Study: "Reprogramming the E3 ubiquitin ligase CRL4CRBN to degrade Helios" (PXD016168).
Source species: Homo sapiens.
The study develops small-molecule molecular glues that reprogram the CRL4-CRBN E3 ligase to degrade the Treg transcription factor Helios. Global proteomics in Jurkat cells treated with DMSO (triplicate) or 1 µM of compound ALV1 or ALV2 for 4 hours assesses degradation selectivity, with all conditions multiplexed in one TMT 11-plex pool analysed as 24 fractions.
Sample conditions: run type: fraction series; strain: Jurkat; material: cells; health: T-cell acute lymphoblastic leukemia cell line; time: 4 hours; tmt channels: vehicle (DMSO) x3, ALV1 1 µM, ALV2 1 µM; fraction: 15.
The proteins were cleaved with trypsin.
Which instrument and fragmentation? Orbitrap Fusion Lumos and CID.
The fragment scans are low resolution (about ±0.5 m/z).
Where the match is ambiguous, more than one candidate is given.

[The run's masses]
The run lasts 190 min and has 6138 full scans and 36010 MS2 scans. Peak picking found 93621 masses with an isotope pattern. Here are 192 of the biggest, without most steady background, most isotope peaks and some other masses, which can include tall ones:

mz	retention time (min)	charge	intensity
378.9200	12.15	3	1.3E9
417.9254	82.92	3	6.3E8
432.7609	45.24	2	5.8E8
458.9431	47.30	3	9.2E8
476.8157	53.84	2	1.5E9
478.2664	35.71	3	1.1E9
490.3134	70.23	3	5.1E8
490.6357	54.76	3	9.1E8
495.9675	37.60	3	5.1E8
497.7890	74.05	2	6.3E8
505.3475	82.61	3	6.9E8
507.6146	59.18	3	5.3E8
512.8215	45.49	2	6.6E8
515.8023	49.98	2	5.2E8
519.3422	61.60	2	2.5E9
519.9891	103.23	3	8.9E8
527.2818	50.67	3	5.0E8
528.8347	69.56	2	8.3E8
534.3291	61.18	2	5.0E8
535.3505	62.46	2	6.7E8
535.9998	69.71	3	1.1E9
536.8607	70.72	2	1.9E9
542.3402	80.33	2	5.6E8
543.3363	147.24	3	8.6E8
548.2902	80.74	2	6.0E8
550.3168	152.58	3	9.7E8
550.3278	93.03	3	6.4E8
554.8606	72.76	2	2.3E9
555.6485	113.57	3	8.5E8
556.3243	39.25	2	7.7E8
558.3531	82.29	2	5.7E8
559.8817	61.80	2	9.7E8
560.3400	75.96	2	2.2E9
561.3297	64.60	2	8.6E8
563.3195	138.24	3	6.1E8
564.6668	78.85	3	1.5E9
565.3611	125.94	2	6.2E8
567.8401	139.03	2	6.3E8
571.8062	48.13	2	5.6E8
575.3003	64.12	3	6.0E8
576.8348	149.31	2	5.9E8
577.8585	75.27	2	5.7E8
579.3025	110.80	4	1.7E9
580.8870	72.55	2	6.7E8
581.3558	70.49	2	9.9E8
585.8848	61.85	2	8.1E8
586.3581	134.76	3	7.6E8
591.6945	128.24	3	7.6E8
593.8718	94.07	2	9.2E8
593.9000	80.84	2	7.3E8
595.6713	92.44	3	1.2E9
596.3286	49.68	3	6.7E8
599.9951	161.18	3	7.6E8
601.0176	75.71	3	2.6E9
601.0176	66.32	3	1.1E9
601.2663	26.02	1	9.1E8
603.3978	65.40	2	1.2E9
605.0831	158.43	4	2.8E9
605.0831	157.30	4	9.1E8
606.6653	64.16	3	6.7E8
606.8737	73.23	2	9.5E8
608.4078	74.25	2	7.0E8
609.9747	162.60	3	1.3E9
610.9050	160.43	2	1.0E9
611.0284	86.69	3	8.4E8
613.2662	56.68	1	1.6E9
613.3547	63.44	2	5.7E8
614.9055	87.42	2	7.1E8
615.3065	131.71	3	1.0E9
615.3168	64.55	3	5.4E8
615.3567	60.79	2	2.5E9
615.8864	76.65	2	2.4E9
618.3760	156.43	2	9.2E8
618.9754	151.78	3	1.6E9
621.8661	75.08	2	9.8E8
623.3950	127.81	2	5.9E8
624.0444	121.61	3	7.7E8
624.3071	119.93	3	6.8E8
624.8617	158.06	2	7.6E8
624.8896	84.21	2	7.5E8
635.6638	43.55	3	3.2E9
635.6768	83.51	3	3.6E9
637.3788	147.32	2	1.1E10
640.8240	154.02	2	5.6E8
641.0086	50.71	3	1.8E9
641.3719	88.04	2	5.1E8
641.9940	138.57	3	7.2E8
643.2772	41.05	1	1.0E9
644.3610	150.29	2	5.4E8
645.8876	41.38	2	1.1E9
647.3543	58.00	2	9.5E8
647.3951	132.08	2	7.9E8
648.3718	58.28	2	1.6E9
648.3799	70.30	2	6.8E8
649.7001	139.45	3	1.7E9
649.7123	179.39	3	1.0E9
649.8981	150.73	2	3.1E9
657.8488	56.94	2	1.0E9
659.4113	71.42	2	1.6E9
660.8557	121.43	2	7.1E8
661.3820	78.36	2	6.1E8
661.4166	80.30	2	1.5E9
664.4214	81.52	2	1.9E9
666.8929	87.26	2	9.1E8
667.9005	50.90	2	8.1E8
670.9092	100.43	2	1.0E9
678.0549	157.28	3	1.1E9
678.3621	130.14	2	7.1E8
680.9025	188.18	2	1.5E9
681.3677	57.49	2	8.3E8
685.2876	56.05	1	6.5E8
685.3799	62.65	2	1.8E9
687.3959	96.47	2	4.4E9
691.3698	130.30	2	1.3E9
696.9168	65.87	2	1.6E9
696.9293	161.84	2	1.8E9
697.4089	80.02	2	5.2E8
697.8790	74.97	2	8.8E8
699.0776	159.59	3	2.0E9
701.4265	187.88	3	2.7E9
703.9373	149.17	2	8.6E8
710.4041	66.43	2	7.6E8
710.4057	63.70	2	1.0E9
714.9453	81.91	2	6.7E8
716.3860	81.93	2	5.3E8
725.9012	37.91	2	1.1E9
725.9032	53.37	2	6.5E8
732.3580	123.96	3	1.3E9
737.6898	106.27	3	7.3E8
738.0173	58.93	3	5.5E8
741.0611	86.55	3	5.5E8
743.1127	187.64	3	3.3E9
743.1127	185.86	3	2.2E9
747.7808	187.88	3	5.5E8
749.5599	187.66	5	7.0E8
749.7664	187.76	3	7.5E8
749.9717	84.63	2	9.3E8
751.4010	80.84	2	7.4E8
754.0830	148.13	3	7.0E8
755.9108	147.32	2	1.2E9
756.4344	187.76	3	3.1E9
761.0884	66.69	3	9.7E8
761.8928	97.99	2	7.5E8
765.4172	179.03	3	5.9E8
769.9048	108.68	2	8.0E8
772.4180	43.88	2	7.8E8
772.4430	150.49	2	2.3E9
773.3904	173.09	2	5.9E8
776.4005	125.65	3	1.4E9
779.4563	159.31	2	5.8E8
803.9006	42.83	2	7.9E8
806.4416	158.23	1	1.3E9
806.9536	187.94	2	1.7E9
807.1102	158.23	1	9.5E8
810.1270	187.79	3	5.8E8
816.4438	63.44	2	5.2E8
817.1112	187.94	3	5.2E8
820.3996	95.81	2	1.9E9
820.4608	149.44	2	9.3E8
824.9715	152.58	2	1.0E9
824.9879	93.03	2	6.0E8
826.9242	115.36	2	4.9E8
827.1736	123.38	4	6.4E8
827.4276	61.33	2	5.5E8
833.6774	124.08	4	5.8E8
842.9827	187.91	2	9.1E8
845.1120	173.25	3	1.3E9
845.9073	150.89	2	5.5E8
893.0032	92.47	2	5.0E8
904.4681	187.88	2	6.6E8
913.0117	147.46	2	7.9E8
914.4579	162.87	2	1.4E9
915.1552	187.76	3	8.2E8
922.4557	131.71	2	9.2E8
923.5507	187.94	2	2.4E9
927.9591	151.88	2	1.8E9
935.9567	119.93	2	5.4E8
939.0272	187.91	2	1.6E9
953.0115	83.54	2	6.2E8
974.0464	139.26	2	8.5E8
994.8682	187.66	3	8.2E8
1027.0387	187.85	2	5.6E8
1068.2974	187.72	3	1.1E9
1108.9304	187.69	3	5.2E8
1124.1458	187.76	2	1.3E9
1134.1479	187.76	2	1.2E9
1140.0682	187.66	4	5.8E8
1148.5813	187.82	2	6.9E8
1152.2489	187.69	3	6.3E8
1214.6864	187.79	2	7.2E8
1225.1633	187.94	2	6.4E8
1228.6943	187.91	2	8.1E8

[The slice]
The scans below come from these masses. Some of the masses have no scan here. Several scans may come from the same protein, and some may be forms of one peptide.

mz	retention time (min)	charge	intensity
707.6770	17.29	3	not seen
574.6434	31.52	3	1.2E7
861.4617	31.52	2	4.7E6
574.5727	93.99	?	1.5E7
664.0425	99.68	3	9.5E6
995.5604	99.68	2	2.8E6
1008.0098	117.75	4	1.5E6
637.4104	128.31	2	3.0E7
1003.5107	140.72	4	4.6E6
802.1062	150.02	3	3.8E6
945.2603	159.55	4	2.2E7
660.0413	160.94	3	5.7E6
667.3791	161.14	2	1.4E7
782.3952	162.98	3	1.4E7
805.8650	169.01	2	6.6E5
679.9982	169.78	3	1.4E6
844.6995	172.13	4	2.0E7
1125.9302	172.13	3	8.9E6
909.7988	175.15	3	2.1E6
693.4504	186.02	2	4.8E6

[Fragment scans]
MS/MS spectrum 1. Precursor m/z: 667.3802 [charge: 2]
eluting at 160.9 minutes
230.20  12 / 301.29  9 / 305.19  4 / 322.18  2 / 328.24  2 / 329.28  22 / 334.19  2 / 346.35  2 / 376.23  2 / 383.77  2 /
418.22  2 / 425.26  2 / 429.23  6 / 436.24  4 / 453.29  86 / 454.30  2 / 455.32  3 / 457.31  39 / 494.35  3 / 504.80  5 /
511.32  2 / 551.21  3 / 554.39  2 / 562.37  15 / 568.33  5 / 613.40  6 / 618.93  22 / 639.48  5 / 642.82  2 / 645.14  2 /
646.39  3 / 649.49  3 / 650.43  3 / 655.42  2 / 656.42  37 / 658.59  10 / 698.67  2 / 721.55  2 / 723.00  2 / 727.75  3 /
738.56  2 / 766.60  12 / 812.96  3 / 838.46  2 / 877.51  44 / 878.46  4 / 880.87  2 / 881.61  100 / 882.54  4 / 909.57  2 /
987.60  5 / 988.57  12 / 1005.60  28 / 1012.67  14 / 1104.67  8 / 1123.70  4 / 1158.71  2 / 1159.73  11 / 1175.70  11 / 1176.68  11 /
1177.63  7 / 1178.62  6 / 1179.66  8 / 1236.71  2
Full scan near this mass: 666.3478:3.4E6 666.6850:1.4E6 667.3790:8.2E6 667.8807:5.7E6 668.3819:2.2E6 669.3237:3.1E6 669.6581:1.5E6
Best match: [TMT6plex]-VQPLVDMFR
Confidence: very high, 99%
Protein: Tudor domain-containing protein 7 (TDRD7, Q8NHU6)
Interpreted peaks: a1 (301.29), y2-NH3 (305.19), y2 (322.18), b1 (329.28), y3-NH3 (436.24), y3 (453.29), y3 13C (454.30), b2 (457.31), y8-H2O^2+ (494.35), y4-NH3 (551.21), b3 (554.39), y4 (568.33), a4 (639.48), b4-H2O (649.49), p-H2O^2+ (658.59), a5 (738.56), b5 (766.60), y7 (877.51), y7 13C (878.46), b6 (881.61), b6 13C (882.54), y8-H2O (987.60), y8-NH3 (988.57), y8 (1005.60), b7 (1012.67), b8 (1159.73)

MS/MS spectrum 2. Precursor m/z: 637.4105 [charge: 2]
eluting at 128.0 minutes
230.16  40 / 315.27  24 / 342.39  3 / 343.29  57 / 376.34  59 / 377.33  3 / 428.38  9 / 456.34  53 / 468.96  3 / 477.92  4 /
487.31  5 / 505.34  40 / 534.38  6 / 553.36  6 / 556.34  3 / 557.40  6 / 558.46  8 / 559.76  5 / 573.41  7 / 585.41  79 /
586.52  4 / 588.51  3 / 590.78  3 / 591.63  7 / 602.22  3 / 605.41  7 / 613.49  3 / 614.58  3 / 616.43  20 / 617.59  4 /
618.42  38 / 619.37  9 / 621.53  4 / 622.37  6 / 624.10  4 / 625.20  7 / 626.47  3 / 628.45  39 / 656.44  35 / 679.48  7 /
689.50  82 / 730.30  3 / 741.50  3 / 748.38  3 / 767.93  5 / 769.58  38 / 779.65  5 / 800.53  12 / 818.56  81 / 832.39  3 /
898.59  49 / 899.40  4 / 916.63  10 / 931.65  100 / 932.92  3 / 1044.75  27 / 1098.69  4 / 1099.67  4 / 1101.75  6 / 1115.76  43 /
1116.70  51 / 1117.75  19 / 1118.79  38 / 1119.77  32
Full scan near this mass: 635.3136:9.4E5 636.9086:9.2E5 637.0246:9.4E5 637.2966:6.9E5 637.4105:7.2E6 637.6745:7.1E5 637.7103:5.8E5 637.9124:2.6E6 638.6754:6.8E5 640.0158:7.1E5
Best match: [TMT6plex]-LIEALEK[TMT6plex]
Confidence: high, 85%
Alternatives: [TMT6plex]-LLEALEK[TMT6plex] (very low, 10%)
I/L variants: identical fragment masses.
Protein: Kinesin-like protein KIF23 (KIF23, Q02241) (or a close relative)
Interpreted peaks (best match): a1 (315.27), b1 (343.29), y1 (376.34), y1 13C (377.33), a2 (428.38), b2 (456.34), y2-H2O (487.31), y2 (505.34), a3 (557.40), b3 (585.41), b3 13C (586.52), y3 (618.42), y3 13C (619.37), p-H2O^2+ (628.45), b4 (656.44), y4 (689.50), a5 (741.50), b5 (769.58), y5-H2O (800.53), y5 (818.56), b6 (898.59), b6 13C (899.40), y6 (931.65)

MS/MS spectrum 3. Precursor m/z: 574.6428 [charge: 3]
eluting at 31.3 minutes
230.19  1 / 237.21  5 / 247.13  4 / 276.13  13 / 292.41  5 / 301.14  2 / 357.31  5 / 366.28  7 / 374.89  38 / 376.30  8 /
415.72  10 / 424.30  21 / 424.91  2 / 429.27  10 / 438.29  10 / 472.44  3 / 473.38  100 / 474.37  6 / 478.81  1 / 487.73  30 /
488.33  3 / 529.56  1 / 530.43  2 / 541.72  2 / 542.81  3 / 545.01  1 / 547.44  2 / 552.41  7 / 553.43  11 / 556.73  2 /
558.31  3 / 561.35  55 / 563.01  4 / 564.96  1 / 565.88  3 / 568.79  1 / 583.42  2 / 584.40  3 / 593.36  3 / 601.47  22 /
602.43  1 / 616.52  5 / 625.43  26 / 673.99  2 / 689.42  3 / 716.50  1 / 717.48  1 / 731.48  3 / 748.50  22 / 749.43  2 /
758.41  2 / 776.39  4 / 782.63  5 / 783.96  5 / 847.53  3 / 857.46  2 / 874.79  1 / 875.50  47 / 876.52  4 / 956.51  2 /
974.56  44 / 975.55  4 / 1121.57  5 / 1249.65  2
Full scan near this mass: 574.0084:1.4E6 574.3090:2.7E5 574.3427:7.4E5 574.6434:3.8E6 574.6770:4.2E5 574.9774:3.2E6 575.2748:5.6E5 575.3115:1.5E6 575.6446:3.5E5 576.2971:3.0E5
Best match: [TMT6plex]-ENTDSVVM[Oxidation]QPK[TMT6plex]
Confidence: very high, 99%
Protein: CCAAT/enhancer-binding protein zeta (CEBPZ, Q03701)
Interpreted peaks: y4^2+ (374.89), y1 (376.30), y5-NH3^2+ or y5-H2O^2+ (415.72), y5^2+ (424.30), b6-H2O^2+ (429.27), b6^2+ (438.29), y2 (473.38), y2 13C (474.37), b7^2+ (487.73), b8-H2O^2+ (552.41), b8^2+ (561.35), y8-H2O^2+ (565.88), y3-NH3 (584.40), y3 (601.47), y3 13C (602.43), y9^2+ or b9^2+ (625.43), b4 (689.42), y4-NH3 (731.48), y4 (748.50), y4 13C (749.43), b5-H2O (758.41), b5 (776.39), y5 (847.53), b6-H2O (857.46), b6 (875.50), b6 13C (876.52), b7 (974.56), b7 13C (975.55), b8 (1121.57)

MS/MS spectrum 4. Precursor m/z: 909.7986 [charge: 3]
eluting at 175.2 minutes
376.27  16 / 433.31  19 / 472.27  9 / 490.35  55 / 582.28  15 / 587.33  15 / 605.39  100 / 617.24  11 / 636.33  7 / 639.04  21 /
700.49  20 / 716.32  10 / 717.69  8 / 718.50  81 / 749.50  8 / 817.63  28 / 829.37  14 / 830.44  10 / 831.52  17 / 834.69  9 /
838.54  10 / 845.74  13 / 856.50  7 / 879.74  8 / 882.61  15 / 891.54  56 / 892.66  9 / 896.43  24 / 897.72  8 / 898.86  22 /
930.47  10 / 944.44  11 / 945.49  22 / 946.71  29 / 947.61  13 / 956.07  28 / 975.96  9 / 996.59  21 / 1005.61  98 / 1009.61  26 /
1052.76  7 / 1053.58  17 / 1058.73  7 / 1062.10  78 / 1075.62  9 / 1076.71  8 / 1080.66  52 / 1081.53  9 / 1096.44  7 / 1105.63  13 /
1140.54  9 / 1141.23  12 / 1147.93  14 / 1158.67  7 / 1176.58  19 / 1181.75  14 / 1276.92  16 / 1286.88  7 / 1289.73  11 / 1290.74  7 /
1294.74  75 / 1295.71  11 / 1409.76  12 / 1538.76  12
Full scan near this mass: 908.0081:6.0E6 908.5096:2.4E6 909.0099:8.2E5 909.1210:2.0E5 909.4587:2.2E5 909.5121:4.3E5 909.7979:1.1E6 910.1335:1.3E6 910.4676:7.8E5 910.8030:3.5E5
Best match: [TMT6plex]-QDYLM[Oxidation]LATLDENEEVIDGGK[TMT6plex]
Confidence: very high, 99%
Protein: CCAAT/enhancer-binding protein zeta (CEBPZ, Q03701)
Interpreted peaks: y1 (376.27), y2 (433.31), y3-H2O (472.27), y3 (490.35), y4-H2O (587.33), y4 (605.39), b3 (636.33), y5-H2O (700.49), y11^2+ (717.69), y5 (718.50), b4 (749.50), y6 (817.63), b13-H2O^2+ (882.61), b13^2+ (891.54), b5 (896.43), y7 (946.71), y7 13C (947.61), b14^2+ (956.07), b15-H2O^2+ (996.59), b15^2+ (1005.61), b6 (1009.61), y8-NH3 (1058.73), b16^2+ (1062.10), y8 (1075.62), b7 (1080.66), b7 13C (1081.53), b19^2+ (1176.58), b8 (1181.75), b9 (1294.74), b9 13C (1295.71), b10 (1409.76), b11 (1538.76)

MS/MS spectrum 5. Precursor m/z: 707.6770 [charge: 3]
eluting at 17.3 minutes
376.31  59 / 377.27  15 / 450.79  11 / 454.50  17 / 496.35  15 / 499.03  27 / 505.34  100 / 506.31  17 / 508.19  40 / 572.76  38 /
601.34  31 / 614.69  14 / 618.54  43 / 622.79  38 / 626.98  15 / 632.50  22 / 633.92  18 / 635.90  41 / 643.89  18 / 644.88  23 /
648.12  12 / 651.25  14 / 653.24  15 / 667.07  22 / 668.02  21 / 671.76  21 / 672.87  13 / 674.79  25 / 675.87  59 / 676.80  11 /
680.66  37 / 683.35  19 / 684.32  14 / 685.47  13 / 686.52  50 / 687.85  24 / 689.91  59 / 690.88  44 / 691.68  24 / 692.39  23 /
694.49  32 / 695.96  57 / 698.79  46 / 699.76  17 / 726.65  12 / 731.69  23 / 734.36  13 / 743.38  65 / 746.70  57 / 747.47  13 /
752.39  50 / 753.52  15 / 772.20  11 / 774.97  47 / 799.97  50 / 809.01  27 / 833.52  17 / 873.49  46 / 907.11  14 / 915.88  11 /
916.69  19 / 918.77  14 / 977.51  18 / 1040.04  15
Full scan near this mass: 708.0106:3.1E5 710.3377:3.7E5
Best match: [TMT6plex]-EHQEM[Oxidation]DEGSQSLEK[TMT6plex]
Confidence: very high, 99%
Protein: Protein ELYS (AHCTF1, Q8WYP5)
Interpreted peaks: y1 (376.31), y1 13C (377.27), b5^2+ (450.79), b2 (496.35), y2 (505.34), y2 13C (506.31), b6^2+ (508.19), b7^2+ (572.76), b8^2+ (601.34), y3 (618.54), b9^2+ (644.88), b11^2+ (752.39), b12^2+ (809.01), y5 (833.52), b13^2+ (873.49), y7 (977.51)

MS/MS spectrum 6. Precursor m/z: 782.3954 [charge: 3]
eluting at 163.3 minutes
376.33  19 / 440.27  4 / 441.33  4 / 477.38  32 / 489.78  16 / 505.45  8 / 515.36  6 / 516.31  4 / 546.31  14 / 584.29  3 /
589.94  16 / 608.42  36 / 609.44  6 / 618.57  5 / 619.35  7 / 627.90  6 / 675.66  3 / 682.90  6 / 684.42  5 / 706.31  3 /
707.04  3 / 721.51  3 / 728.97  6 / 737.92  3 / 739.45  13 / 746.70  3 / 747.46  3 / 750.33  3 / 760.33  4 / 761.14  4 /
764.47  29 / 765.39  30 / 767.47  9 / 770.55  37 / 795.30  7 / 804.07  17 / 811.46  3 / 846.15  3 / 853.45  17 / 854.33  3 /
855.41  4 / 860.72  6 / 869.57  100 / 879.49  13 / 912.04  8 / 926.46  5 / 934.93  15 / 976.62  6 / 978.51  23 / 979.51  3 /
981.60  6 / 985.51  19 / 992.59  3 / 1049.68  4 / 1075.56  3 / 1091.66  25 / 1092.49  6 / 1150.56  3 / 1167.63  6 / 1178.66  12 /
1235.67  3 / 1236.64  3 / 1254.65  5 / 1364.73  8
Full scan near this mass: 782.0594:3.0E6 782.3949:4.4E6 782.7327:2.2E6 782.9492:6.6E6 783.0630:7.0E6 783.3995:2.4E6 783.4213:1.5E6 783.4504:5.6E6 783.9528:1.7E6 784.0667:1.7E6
Best match: [TMT6plex]-NFQMEVLSGEQNMMTK[TMT6plex]
Confidence: very high, 99%
Protein: tRNA (guanine(37)-N(1))-methyltransferase (TRMT5, Q32P41)
Interpreted peaks: y1 (376.33), y2 (477.38), b6^2+ (489.78), b7^2+ (546.31), y8^2+ (584.29), b8^2+ (589.94), y3 (608.42), b9^2+ (618.57), b3 (619.35), y9^2+ (627.90), b10^2+ (682.90), y10^2+ (684.42), y4-H2O (721.51), b11-H2O^2+ (737.92), y4 (739.45), b4 (750.33), b12^2+ (804.07), y5 (853.45), y5 13C (854.33), b13^2+ (869.57), b5 (879.49), b14^2+ (934.93), b6 (978.51), b6 13C (979.51), y6 (981.60), b15^2+ (985.51), b7 (1091.66), y8 (1167.63), b8 (1178.66), b9 (1235.67), y9 (1254.65), b10 (1364.73)

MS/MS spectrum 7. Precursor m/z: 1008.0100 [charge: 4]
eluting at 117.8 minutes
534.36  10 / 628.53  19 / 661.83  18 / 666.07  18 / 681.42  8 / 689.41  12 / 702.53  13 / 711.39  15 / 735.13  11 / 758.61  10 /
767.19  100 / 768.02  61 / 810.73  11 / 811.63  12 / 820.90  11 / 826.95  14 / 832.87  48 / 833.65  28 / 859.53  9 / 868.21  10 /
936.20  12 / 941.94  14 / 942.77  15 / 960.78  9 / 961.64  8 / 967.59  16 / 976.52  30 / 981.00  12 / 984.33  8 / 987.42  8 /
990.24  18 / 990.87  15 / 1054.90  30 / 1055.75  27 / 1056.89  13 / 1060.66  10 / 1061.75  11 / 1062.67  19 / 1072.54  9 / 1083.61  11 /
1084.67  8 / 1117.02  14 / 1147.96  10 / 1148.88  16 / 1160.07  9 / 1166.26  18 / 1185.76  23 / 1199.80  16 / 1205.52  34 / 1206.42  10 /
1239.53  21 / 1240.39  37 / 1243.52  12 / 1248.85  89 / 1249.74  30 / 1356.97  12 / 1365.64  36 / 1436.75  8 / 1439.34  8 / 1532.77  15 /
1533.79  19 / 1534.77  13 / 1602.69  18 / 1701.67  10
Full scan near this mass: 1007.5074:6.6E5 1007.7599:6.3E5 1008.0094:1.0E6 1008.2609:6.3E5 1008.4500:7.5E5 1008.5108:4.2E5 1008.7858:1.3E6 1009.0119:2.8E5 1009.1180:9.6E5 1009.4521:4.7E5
Best match: [TMT6plex]-K[TMT6plex]DIDHETVVEEQIIGENSPPDYSEYM[Oxidation]TGK[TMT6plex] at M+2
Confidence: low, 45%
Alternatives: [TMT6plex]-K[TMT6plex]DIDHETVVEEQ[Deamidated]IIGENSPPDYSEYM[Oxidation]TGK[TMT6plex] at M+1 (very low, 15%); other (low, 40%)
Either deamidation, or the instrument picked a heavier isotope.
Protein: Transcriptional repressor protein YY1 (YY1, P25490), if the peptide is right
Interpreted peaks (best match): y3 (534.36), y4 (681.42), b2 (702.53), y11^2+ (767.19), b18^3+ (832.87), y15^2+ (960.78), b14^2+ (1054.90), y7 (1060.66), b16^2+ or y28^3+ (1147.96), y8-H2O (1205.52), y8-H2O 13C (1206.42), y22^2+ (1365.64), y11 (1532.77), y12-NH3 (1602.69)

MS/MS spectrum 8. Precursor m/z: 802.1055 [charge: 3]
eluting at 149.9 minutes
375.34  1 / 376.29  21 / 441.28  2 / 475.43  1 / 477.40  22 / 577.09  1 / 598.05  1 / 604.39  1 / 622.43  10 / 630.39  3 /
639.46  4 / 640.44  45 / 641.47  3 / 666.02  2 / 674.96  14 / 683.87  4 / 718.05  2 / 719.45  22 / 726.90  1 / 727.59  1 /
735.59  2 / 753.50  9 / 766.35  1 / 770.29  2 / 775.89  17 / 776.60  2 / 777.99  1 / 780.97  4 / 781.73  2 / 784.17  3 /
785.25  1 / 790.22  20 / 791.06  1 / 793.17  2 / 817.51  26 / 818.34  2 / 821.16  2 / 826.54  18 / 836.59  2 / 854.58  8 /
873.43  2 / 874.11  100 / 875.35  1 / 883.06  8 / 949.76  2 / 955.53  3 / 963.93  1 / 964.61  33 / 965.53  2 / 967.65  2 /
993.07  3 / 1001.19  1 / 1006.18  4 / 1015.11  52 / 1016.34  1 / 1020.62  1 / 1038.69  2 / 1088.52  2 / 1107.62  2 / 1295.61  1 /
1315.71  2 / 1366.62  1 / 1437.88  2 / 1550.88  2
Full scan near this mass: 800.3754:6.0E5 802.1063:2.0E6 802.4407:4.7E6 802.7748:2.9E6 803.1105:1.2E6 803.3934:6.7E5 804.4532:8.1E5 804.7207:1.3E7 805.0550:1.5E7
Best match: [TMT6plex]-YLSQEEQSTAALTLYTK[TMT6plex]
Confidence: very high, 99%
Protein: HAUS augmin-like complex subunit 3 (HAUS3, Q68CZ6)
Interpreted peaks: y1 (376.29), y2 (477.40), y3-H2O (622.43), b9-H2O^2+ (639.46), y3 (640.44), y3 13C (641.47), b10-H2O^2+ (674.96), b10^2+ (683.87), b11^2+ (719.45), y4-H2O (735.59), y4 (753.50), b12^2+ (775.89), b13-H2O^2+ (817.51), b13^2+ (826.54), y5-H2O (836.59), y5 (854.58), b14-H2O^2+ (874.11), b14^2+ (883.06), b15-H2O^2+ (955.53), b15^2+ (964.61), y6 (967.65), b16-H2O^2+ (1006.18), b16^2+ (1015.11), y7 (1038.69), b7 (1107.62), b11 (1437.88), b12 (1550.88)

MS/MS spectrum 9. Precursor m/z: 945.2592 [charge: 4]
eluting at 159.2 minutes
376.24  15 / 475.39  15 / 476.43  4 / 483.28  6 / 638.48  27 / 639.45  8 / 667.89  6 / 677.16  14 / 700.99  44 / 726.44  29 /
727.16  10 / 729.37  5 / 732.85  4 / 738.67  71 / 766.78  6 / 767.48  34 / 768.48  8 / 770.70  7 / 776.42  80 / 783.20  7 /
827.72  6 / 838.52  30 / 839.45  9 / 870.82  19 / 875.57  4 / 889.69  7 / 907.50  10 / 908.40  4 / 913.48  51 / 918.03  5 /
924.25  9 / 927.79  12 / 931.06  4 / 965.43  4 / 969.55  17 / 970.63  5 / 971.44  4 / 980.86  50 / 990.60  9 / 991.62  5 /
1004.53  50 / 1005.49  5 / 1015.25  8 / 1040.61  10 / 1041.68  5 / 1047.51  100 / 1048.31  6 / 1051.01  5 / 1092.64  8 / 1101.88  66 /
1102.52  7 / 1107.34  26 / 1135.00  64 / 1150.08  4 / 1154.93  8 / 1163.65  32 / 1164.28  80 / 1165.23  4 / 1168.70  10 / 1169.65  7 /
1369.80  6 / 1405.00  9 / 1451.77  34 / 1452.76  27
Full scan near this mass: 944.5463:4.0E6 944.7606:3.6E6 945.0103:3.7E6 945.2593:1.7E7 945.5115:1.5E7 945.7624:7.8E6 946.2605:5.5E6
Best match: [TMT6plex]-TLTSQDDK[TMT6plex]PLNYGHALLPGEGAAMAEYVK[TMT6plex] at M+1
Confidence: high, 85%
Alternatives: other (very low, 15%)
Protein: NF-kappa-B-activating protein (NKAP, Q8N5F7)
Interpreted peaks: y1 (376.24), y2 (475.39), y2 13C (476.43), y3 (638.48), y3 13C (639.45), b14^3+ (677.16), b15^3+ (700.99), y12^2+ (726.44), b16^3+ (738.67), y4 (767.48), y4 13C (768.48), b17^3+ (776.42), y5 (838.52), b20^3+ (870.82), b6 (875.57), b22^3+ (913.48), b12^2+ (918.03), y6 (969.55), y6 13C (970.63), b24^3+ (980.86), b7 (990.60), b7 13C (991.62), b25^3+ (1004.53), b14^2+ (1015.25), y7 (1040.61), b26^3+ (1047.51), b16^2+ (1107.34), b28^3+ (1135.00), b17^2+ (1163.65), y9 (1168.70), y9 13C (1169.65), b23^2+ (1405.00), y12 (1451.77), y12 13C (1452.76)

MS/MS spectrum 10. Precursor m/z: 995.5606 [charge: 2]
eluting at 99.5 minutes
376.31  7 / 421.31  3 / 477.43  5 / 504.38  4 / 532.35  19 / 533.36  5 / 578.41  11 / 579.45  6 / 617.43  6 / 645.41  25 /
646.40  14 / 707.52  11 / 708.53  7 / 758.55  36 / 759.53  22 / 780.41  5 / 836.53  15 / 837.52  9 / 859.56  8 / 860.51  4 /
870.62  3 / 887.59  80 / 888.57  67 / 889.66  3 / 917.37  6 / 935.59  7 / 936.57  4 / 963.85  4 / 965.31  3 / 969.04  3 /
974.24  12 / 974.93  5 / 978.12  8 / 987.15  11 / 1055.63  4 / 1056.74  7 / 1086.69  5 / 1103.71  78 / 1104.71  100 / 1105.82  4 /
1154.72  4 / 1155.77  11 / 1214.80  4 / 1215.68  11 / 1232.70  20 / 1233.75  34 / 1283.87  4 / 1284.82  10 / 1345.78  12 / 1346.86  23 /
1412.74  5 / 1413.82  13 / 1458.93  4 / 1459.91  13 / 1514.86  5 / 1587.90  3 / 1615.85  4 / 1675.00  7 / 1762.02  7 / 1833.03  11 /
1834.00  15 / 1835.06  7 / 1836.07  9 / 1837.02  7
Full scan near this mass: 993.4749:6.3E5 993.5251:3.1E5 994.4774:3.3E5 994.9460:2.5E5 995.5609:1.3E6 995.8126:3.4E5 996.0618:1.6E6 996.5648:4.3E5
Best match: [TMT6plex]-SSQLLEPAVEETTK[TMT6plex]
Confidence: very high, 99%
Protein: Protein ELYS (AHCTF1, Q8WYP5)
Interpreted peaks: y2 (477.43), a3 (504.38), b3 (532.35), b3 13C (533.36), y3 (578.41), a4 (617.43), b4 (645.41), b4 13C (646.40), y4 (707.52), b5 (758.55), b5 13C (759.53), y5 (836.53), a6 (859.56), b6-NH3 (870.62), b6 (887.59), y6 (935.59), y6 13C (936.57), b8 (1055.63), y8-NH3 (1086.69), y8 (1103.71), b9 (1154.72), y9-H2O (1214.80), y9-NH3 (1215.68), y9 (1232.70), b10 (1283.87), y10 (1345.78), b11 (1412.74), y11 (1458.93)

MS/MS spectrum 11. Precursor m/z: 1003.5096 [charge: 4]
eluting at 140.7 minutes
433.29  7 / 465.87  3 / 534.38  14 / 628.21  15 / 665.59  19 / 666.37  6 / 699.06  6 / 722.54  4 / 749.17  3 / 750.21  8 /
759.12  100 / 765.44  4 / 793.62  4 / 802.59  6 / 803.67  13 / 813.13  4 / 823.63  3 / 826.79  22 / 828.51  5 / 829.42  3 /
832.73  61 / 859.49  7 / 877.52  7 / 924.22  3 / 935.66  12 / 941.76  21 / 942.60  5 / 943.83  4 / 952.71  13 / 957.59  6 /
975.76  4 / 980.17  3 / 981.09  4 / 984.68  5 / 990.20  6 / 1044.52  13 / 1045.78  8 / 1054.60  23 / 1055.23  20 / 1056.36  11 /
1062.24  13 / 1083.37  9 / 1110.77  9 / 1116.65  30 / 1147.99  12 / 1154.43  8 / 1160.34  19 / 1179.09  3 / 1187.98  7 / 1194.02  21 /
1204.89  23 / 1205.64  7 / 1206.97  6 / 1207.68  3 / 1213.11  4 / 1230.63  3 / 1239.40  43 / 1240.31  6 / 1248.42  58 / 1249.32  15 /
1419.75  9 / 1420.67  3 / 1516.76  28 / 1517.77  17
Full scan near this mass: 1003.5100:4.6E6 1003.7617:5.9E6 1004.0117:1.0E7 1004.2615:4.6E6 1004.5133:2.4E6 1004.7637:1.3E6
Best match: [TMT6plex]-K[TMT6plex]DIDHETVVEEQIIGENSPPDYSEYMTGK[TMT6plex]
Confidence: very high, 99%
Protein: Transcriptional repressor protein YY1 (YY1, P25490)
Interpreted peaks: y2 (433.29), b4^2+ (465.87), y3 (534.38), y4 (665.59), b8^2+ (699.06), y11^2+ (759.12), y12^2+ (802.59), b17^3+ (803.67), b10^2+ (813.13), y5 (828.51), y5 13C (829.42), b18^3+ (832.73), b11^2+ (877.52), y14^2+ (924.22), b21^3+ (935.66), b12^2+ (941.76), y15^2+ (952.71), y6 (957.59), y7 (1044.52), b14-H2O^2+ (1045.78), b14^2+ (1054.60), b24^3+ (1062.24), b15^2+ (1083.37), b16^2+ (1147.99), y19^2+ or b27^3+ (1194.02), b17^2+ (1204.89), y8 (1207.68), b18-H2O^2+ (1239.40), b18^2+ (1248.42), y10 (1419.75), y10 13C (1420.67), y11 (1516.76), y11 13C (1517.77)

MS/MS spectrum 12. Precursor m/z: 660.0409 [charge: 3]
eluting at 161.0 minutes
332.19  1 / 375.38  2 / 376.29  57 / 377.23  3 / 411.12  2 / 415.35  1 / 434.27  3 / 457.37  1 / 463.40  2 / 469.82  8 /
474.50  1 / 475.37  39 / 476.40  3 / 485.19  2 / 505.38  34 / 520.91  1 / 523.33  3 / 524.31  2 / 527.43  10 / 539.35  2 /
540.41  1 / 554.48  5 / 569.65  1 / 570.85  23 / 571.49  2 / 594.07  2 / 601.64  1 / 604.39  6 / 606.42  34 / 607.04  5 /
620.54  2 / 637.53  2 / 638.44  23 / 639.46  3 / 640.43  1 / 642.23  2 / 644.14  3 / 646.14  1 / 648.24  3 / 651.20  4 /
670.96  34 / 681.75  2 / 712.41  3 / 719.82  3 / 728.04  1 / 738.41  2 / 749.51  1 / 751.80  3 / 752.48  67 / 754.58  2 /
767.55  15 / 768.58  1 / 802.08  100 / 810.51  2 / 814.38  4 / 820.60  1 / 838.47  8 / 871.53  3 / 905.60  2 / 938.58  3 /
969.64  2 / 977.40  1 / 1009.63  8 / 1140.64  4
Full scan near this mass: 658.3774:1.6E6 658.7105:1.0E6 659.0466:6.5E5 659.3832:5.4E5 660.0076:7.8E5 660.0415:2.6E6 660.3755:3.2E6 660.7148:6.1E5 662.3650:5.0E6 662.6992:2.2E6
Best match: [TMT6plex]-ALLPGEGAAMAEYVK[TMT6plex]
Confidence: very high, 99%
Protein: NF-kappa-B-activating protein (NKAP, Q8N5F7) (or a close relative)
Interpreted peaks: y1 (376.29), y1 13C (377.23), b7^2+ (434.27), b8^2+ (469.82), y2 (475.37), y2 13C (476.40), b9^2+ (505.38), b3 (527.43), b10^2+ (570.85), b11^2+ or b4-H2O (606.42), y3 (638.44), y3 13C (639.46), b12^2+ (670.96), b13^2+ (752.48), y4 (767.55), y4 13C (768.58), b14^2+ (802.08), y5 (838.47), b8 (938.58), y6 (969.64), b9 (1009.63), b10 (1140.64)

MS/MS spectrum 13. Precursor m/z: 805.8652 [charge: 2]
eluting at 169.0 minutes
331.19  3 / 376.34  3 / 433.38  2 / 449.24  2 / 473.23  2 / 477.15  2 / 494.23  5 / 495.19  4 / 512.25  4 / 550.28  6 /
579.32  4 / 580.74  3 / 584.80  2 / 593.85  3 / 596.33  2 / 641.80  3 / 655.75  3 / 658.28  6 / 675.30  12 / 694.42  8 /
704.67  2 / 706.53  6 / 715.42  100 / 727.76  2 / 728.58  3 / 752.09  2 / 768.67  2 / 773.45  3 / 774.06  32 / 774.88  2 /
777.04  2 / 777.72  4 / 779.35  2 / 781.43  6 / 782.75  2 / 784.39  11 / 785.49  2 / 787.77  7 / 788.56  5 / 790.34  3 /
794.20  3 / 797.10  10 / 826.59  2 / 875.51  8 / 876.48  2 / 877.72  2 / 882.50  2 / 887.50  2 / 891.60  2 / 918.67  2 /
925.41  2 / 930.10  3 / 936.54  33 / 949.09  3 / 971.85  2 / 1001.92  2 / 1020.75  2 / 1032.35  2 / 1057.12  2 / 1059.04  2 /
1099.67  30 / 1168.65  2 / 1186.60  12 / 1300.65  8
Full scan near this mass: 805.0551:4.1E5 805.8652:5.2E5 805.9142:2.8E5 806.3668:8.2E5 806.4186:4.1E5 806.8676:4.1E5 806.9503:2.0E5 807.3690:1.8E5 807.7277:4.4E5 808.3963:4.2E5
Best match: [TMT6plex]-WYDLEYSNEY
Confidence: very high, 99%
Protein: CCAAT/enhancer-binding protein zeta (CEBPZ, Q03701)
Interpreted peaks: y4-H2O (494.23), y4 (512.25), b2 (579.32), y5-NH3 (658.28), y5 (675.30), b3 (694.42), p-H2O^2+ (797.10), b5 (936.54), b6 (1099.67), b7 (1186.60), b8 (1300.65)

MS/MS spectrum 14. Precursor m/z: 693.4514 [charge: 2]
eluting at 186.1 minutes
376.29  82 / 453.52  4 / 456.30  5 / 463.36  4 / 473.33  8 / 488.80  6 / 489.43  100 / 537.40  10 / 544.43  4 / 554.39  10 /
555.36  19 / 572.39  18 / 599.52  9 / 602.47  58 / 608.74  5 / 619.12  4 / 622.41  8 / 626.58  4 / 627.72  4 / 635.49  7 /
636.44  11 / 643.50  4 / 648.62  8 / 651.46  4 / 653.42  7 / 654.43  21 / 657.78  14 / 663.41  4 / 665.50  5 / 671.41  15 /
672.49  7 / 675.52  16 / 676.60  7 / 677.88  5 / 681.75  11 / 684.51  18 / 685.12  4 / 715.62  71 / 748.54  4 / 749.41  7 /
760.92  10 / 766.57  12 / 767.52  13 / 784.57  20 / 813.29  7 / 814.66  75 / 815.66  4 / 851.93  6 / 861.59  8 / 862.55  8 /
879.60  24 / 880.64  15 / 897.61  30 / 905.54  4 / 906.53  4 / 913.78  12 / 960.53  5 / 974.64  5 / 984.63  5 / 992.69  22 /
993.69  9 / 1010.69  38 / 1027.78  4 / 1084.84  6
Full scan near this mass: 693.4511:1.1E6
Best match: TSLGNVVLLLK[TMT6plex]
Confidence: very high, 99%
Protein: Pre-mRNA-splicing factor ATP-dependent RNA helicase DHX16 (DHX16, O60231)
Interpreted peaks: y1 (376.29), b5-NH3 (456.30), b5 (473.33), y2 (489.43), b6-H2O (554.39), b6-NH3 (555.36), b6 (572.39), y9^2+ (599.52), y3 (602.47), b7-H2O (653.42), b7-NH3 (654.43), b7 (671.41), b7 13C (672.49), p-H2O^2+ (684.51), y4 (715.62), b8-H2O (766.57), b8-NH3 (767.52), b8 (784.57), y5 (814.66), y5 13C (815.66), b9-H2O (879.60), b9-H2O 13C (880.64), b9 (897.61), y6 (913.78), b10-H2O (992.69), b10 (1010.69), y7 (1027.78), y8 (1084.84)

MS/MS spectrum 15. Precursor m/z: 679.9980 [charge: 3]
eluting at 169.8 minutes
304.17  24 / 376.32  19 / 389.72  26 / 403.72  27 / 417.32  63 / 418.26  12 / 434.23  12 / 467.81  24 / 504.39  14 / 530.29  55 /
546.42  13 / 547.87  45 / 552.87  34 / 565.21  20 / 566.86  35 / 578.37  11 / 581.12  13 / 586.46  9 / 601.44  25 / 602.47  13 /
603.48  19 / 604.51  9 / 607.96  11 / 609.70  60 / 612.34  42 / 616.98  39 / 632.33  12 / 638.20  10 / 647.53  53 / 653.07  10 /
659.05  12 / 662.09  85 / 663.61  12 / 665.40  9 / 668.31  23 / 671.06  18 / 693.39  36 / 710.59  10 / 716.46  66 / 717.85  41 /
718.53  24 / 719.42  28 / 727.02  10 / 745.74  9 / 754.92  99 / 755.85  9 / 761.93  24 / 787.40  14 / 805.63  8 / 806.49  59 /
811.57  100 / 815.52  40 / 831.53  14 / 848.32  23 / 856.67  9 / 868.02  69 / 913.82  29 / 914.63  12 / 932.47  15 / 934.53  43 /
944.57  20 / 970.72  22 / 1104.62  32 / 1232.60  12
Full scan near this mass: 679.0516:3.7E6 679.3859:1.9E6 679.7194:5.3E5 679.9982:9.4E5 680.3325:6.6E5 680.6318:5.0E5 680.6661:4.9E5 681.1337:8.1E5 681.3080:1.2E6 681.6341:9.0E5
Best match: [TMT6plex]-NSM[Oxidation]DIQC[Carbamidomethyl]EVDALLER
Confidence: very high, 99%
Protein: Kinesin-like protein KIF23 (KIF23, Q02241)
Interpreted peaks: y2 (304.17), y3 (417.32), y3 13C (418.26), y4 (530.29), b7^2+ (547.87), y9^2+ (552.87), b3 (578.37), y5 (601.44), y5 13C (602.47), b8-H2O^2+ (603.48), b8^2+ (612.34), y10^2+ (616.98), b9-H2O^2+ (653.07), b9^2+ (662.09), a4 (665.40), b4 (693.39), b10-H2O^2+ (710.59), y6 (716.46), b10^2+ (719.42), b11^2+ (754.92), b5 (806.49), b12^2+ (811.57), y7 (815.52), b13^2+ (868.02), b14^2+ (932.47), b6 (934.53), y8 (944.57), y9 (1104.62), y10 (1232.60)

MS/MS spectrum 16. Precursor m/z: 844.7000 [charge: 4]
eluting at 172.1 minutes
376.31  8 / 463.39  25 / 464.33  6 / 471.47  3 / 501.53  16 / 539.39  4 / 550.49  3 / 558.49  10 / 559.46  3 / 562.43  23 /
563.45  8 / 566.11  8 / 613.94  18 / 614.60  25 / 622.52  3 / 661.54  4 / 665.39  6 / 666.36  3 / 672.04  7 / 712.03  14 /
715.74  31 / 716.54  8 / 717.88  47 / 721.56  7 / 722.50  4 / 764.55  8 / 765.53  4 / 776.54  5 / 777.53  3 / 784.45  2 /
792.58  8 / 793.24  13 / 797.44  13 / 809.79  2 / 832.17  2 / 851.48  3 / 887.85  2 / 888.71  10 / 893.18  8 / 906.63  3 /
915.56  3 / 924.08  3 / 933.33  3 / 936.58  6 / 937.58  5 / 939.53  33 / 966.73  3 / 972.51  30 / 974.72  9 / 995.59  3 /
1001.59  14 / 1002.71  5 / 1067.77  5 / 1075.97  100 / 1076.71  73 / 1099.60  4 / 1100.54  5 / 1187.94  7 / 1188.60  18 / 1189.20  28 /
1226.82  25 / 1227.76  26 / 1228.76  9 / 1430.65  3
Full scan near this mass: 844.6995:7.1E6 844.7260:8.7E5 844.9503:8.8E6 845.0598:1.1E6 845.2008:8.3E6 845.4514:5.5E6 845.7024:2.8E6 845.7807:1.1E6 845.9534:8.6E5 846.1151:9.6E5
Best match: [TMT6plex]-WYDLEYSNEYSLK[TMT6plex]PQPQDVVSK[TMT6plex]
Confidence: very high, 99%
Protein: CCAAT/enhancer-binding protein zeta (CEBPZ, Q03701)
Interpreted peaks: y1 (376.31), y2 (463.39), y2 13C (464.33), y7^2+ (501.53), y3 (562.43), y3 13C (563.45), y9^2+ (613.94), y4 (661.54), b9^2+ (715.74), y5 (776.54), y5 13C (777.53), y10^2+ (792.58), b5 (936.58), y7 (1001.59), y7 13C (1002.71), b13^2+ (1075.97), b6 (1099.60), y9 (1226.82), b16-H2O^2+ (1227.76)

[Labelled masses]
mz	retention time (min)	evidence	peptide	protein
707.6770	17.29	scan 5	[TMT6plex]-EHQEM[Oxidation]DEGSQSLEK[TMT6plex]	AHCTF1
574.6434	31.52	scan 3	[TMT6plex]-ENTDSVVM[Oxidation]QPK[TMT6plex]	CEBPZ
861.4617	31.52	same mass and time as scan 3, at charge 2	[TMT6plex]-ENTDSVVM[Oxidation]QPK[TMT6plex]	CEBPZ
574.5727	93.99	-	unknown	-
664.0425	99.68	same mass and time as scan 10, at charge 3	[TMT6plex]-SSQLLEPAVEETTK[TMT6plex]	AHCTF1
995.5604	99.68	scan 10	[TMT6plex]-SSQLLEPAVEETTK[TMT6plex]	AHCTF1
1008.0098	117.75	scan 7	[TMT6plex]-K[TMT6plex]DIDHETVVEEQIIGENSPPDYSEYM[Oxidation]TGK[TMT6plex] at M+2 (only a guess)	YY1, if the peptide is right
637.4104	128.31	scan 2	[TMT6plex]-LIEALEK[TMT6plex]	KIF23 (or a close relative)
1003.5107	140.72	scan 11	[TMT6plex]-K[TMT6plex]DIDHETVVEEQIIGENSPPDYSEYMTGK[TMT6plex]	YY1
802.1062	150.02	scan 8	[TMT6plex]-YLSQEEQSTAALTLYTK[TMT6plex]	HAUS3
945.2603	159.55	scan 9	[TMT6plex]-TLTSQDDK[TMT6plex]PLNYGHALLPGEGAAMAEYVK[TMT6plex] at M+1	NKAP
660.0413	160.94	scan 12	[TMT6plex]-ALLPGEGAAMAEYVK[TMT6plex]	NKAP (or a close relative)
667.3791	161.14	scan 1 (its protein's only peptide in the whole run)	[TMT6plex]-VQPLVDMFR	TDRD7 (rests on one peptide)
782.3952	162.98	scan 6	[TMT6plex]-NFQMEVLSGEQNMMTK[TMT6plex]	TRMT5
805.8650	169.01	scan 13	[TMT6plex]-WYDLEYSNEY	CEBPZ
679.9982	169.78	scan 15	[TMT6plex]-NSM[Oxidation]DIQC[Carbamidomethyl]EVDALLER	KIF23
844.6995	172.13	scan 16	[TMT6plex]-WYDLEYSNEYSLK[TMT6plex]PQPQDVVSK[TMT6plex]	CEBPZ
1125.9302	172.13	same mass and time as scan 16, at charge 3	[TMT6plex]-WYDLEYSNEYSLK[TMT6plex]PQPQDVVSK[TMT6plex]	CEBPZ
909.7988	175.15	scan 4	[TMT6plex]-QDYLM[Oxidation]LATLDENEEVIDGGK[TMT6plex]	CEBPZ
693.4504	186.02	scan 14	TSLGNVVLLLK[TMT6plex]	DHX16

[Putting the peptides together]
- Scans 2 and 15: 2 peptides of Kinesin-like protein KIF23 (KIF23, Q02241). These scans cover residues 159-173 and 497-503 of its 960 residues. 1 of the peptides could also come from a close relative.
- Scans 3, 4, 13 and 16: 4 peptides of CCAAT/enhancer-binding protein zeta (CEBPZ, Q03701). These scans cover residues 53-72, 183-204 and 771-781 of its 1054 residues.
- Scans 5 and 10: 2 peptides of Protein ELYS (AHCTF1, Q8WYP5). These scans cover residues 1287-1300 and 1846-1859 of its 2266 residues.
- Scans 9 and 12: 2 peptides of NF-kappa-B-activating protein (NKAP, Q8N5F7). These scans cover residues 298-326 of its 415 residues. 1 of the peptides could also come from a close relative.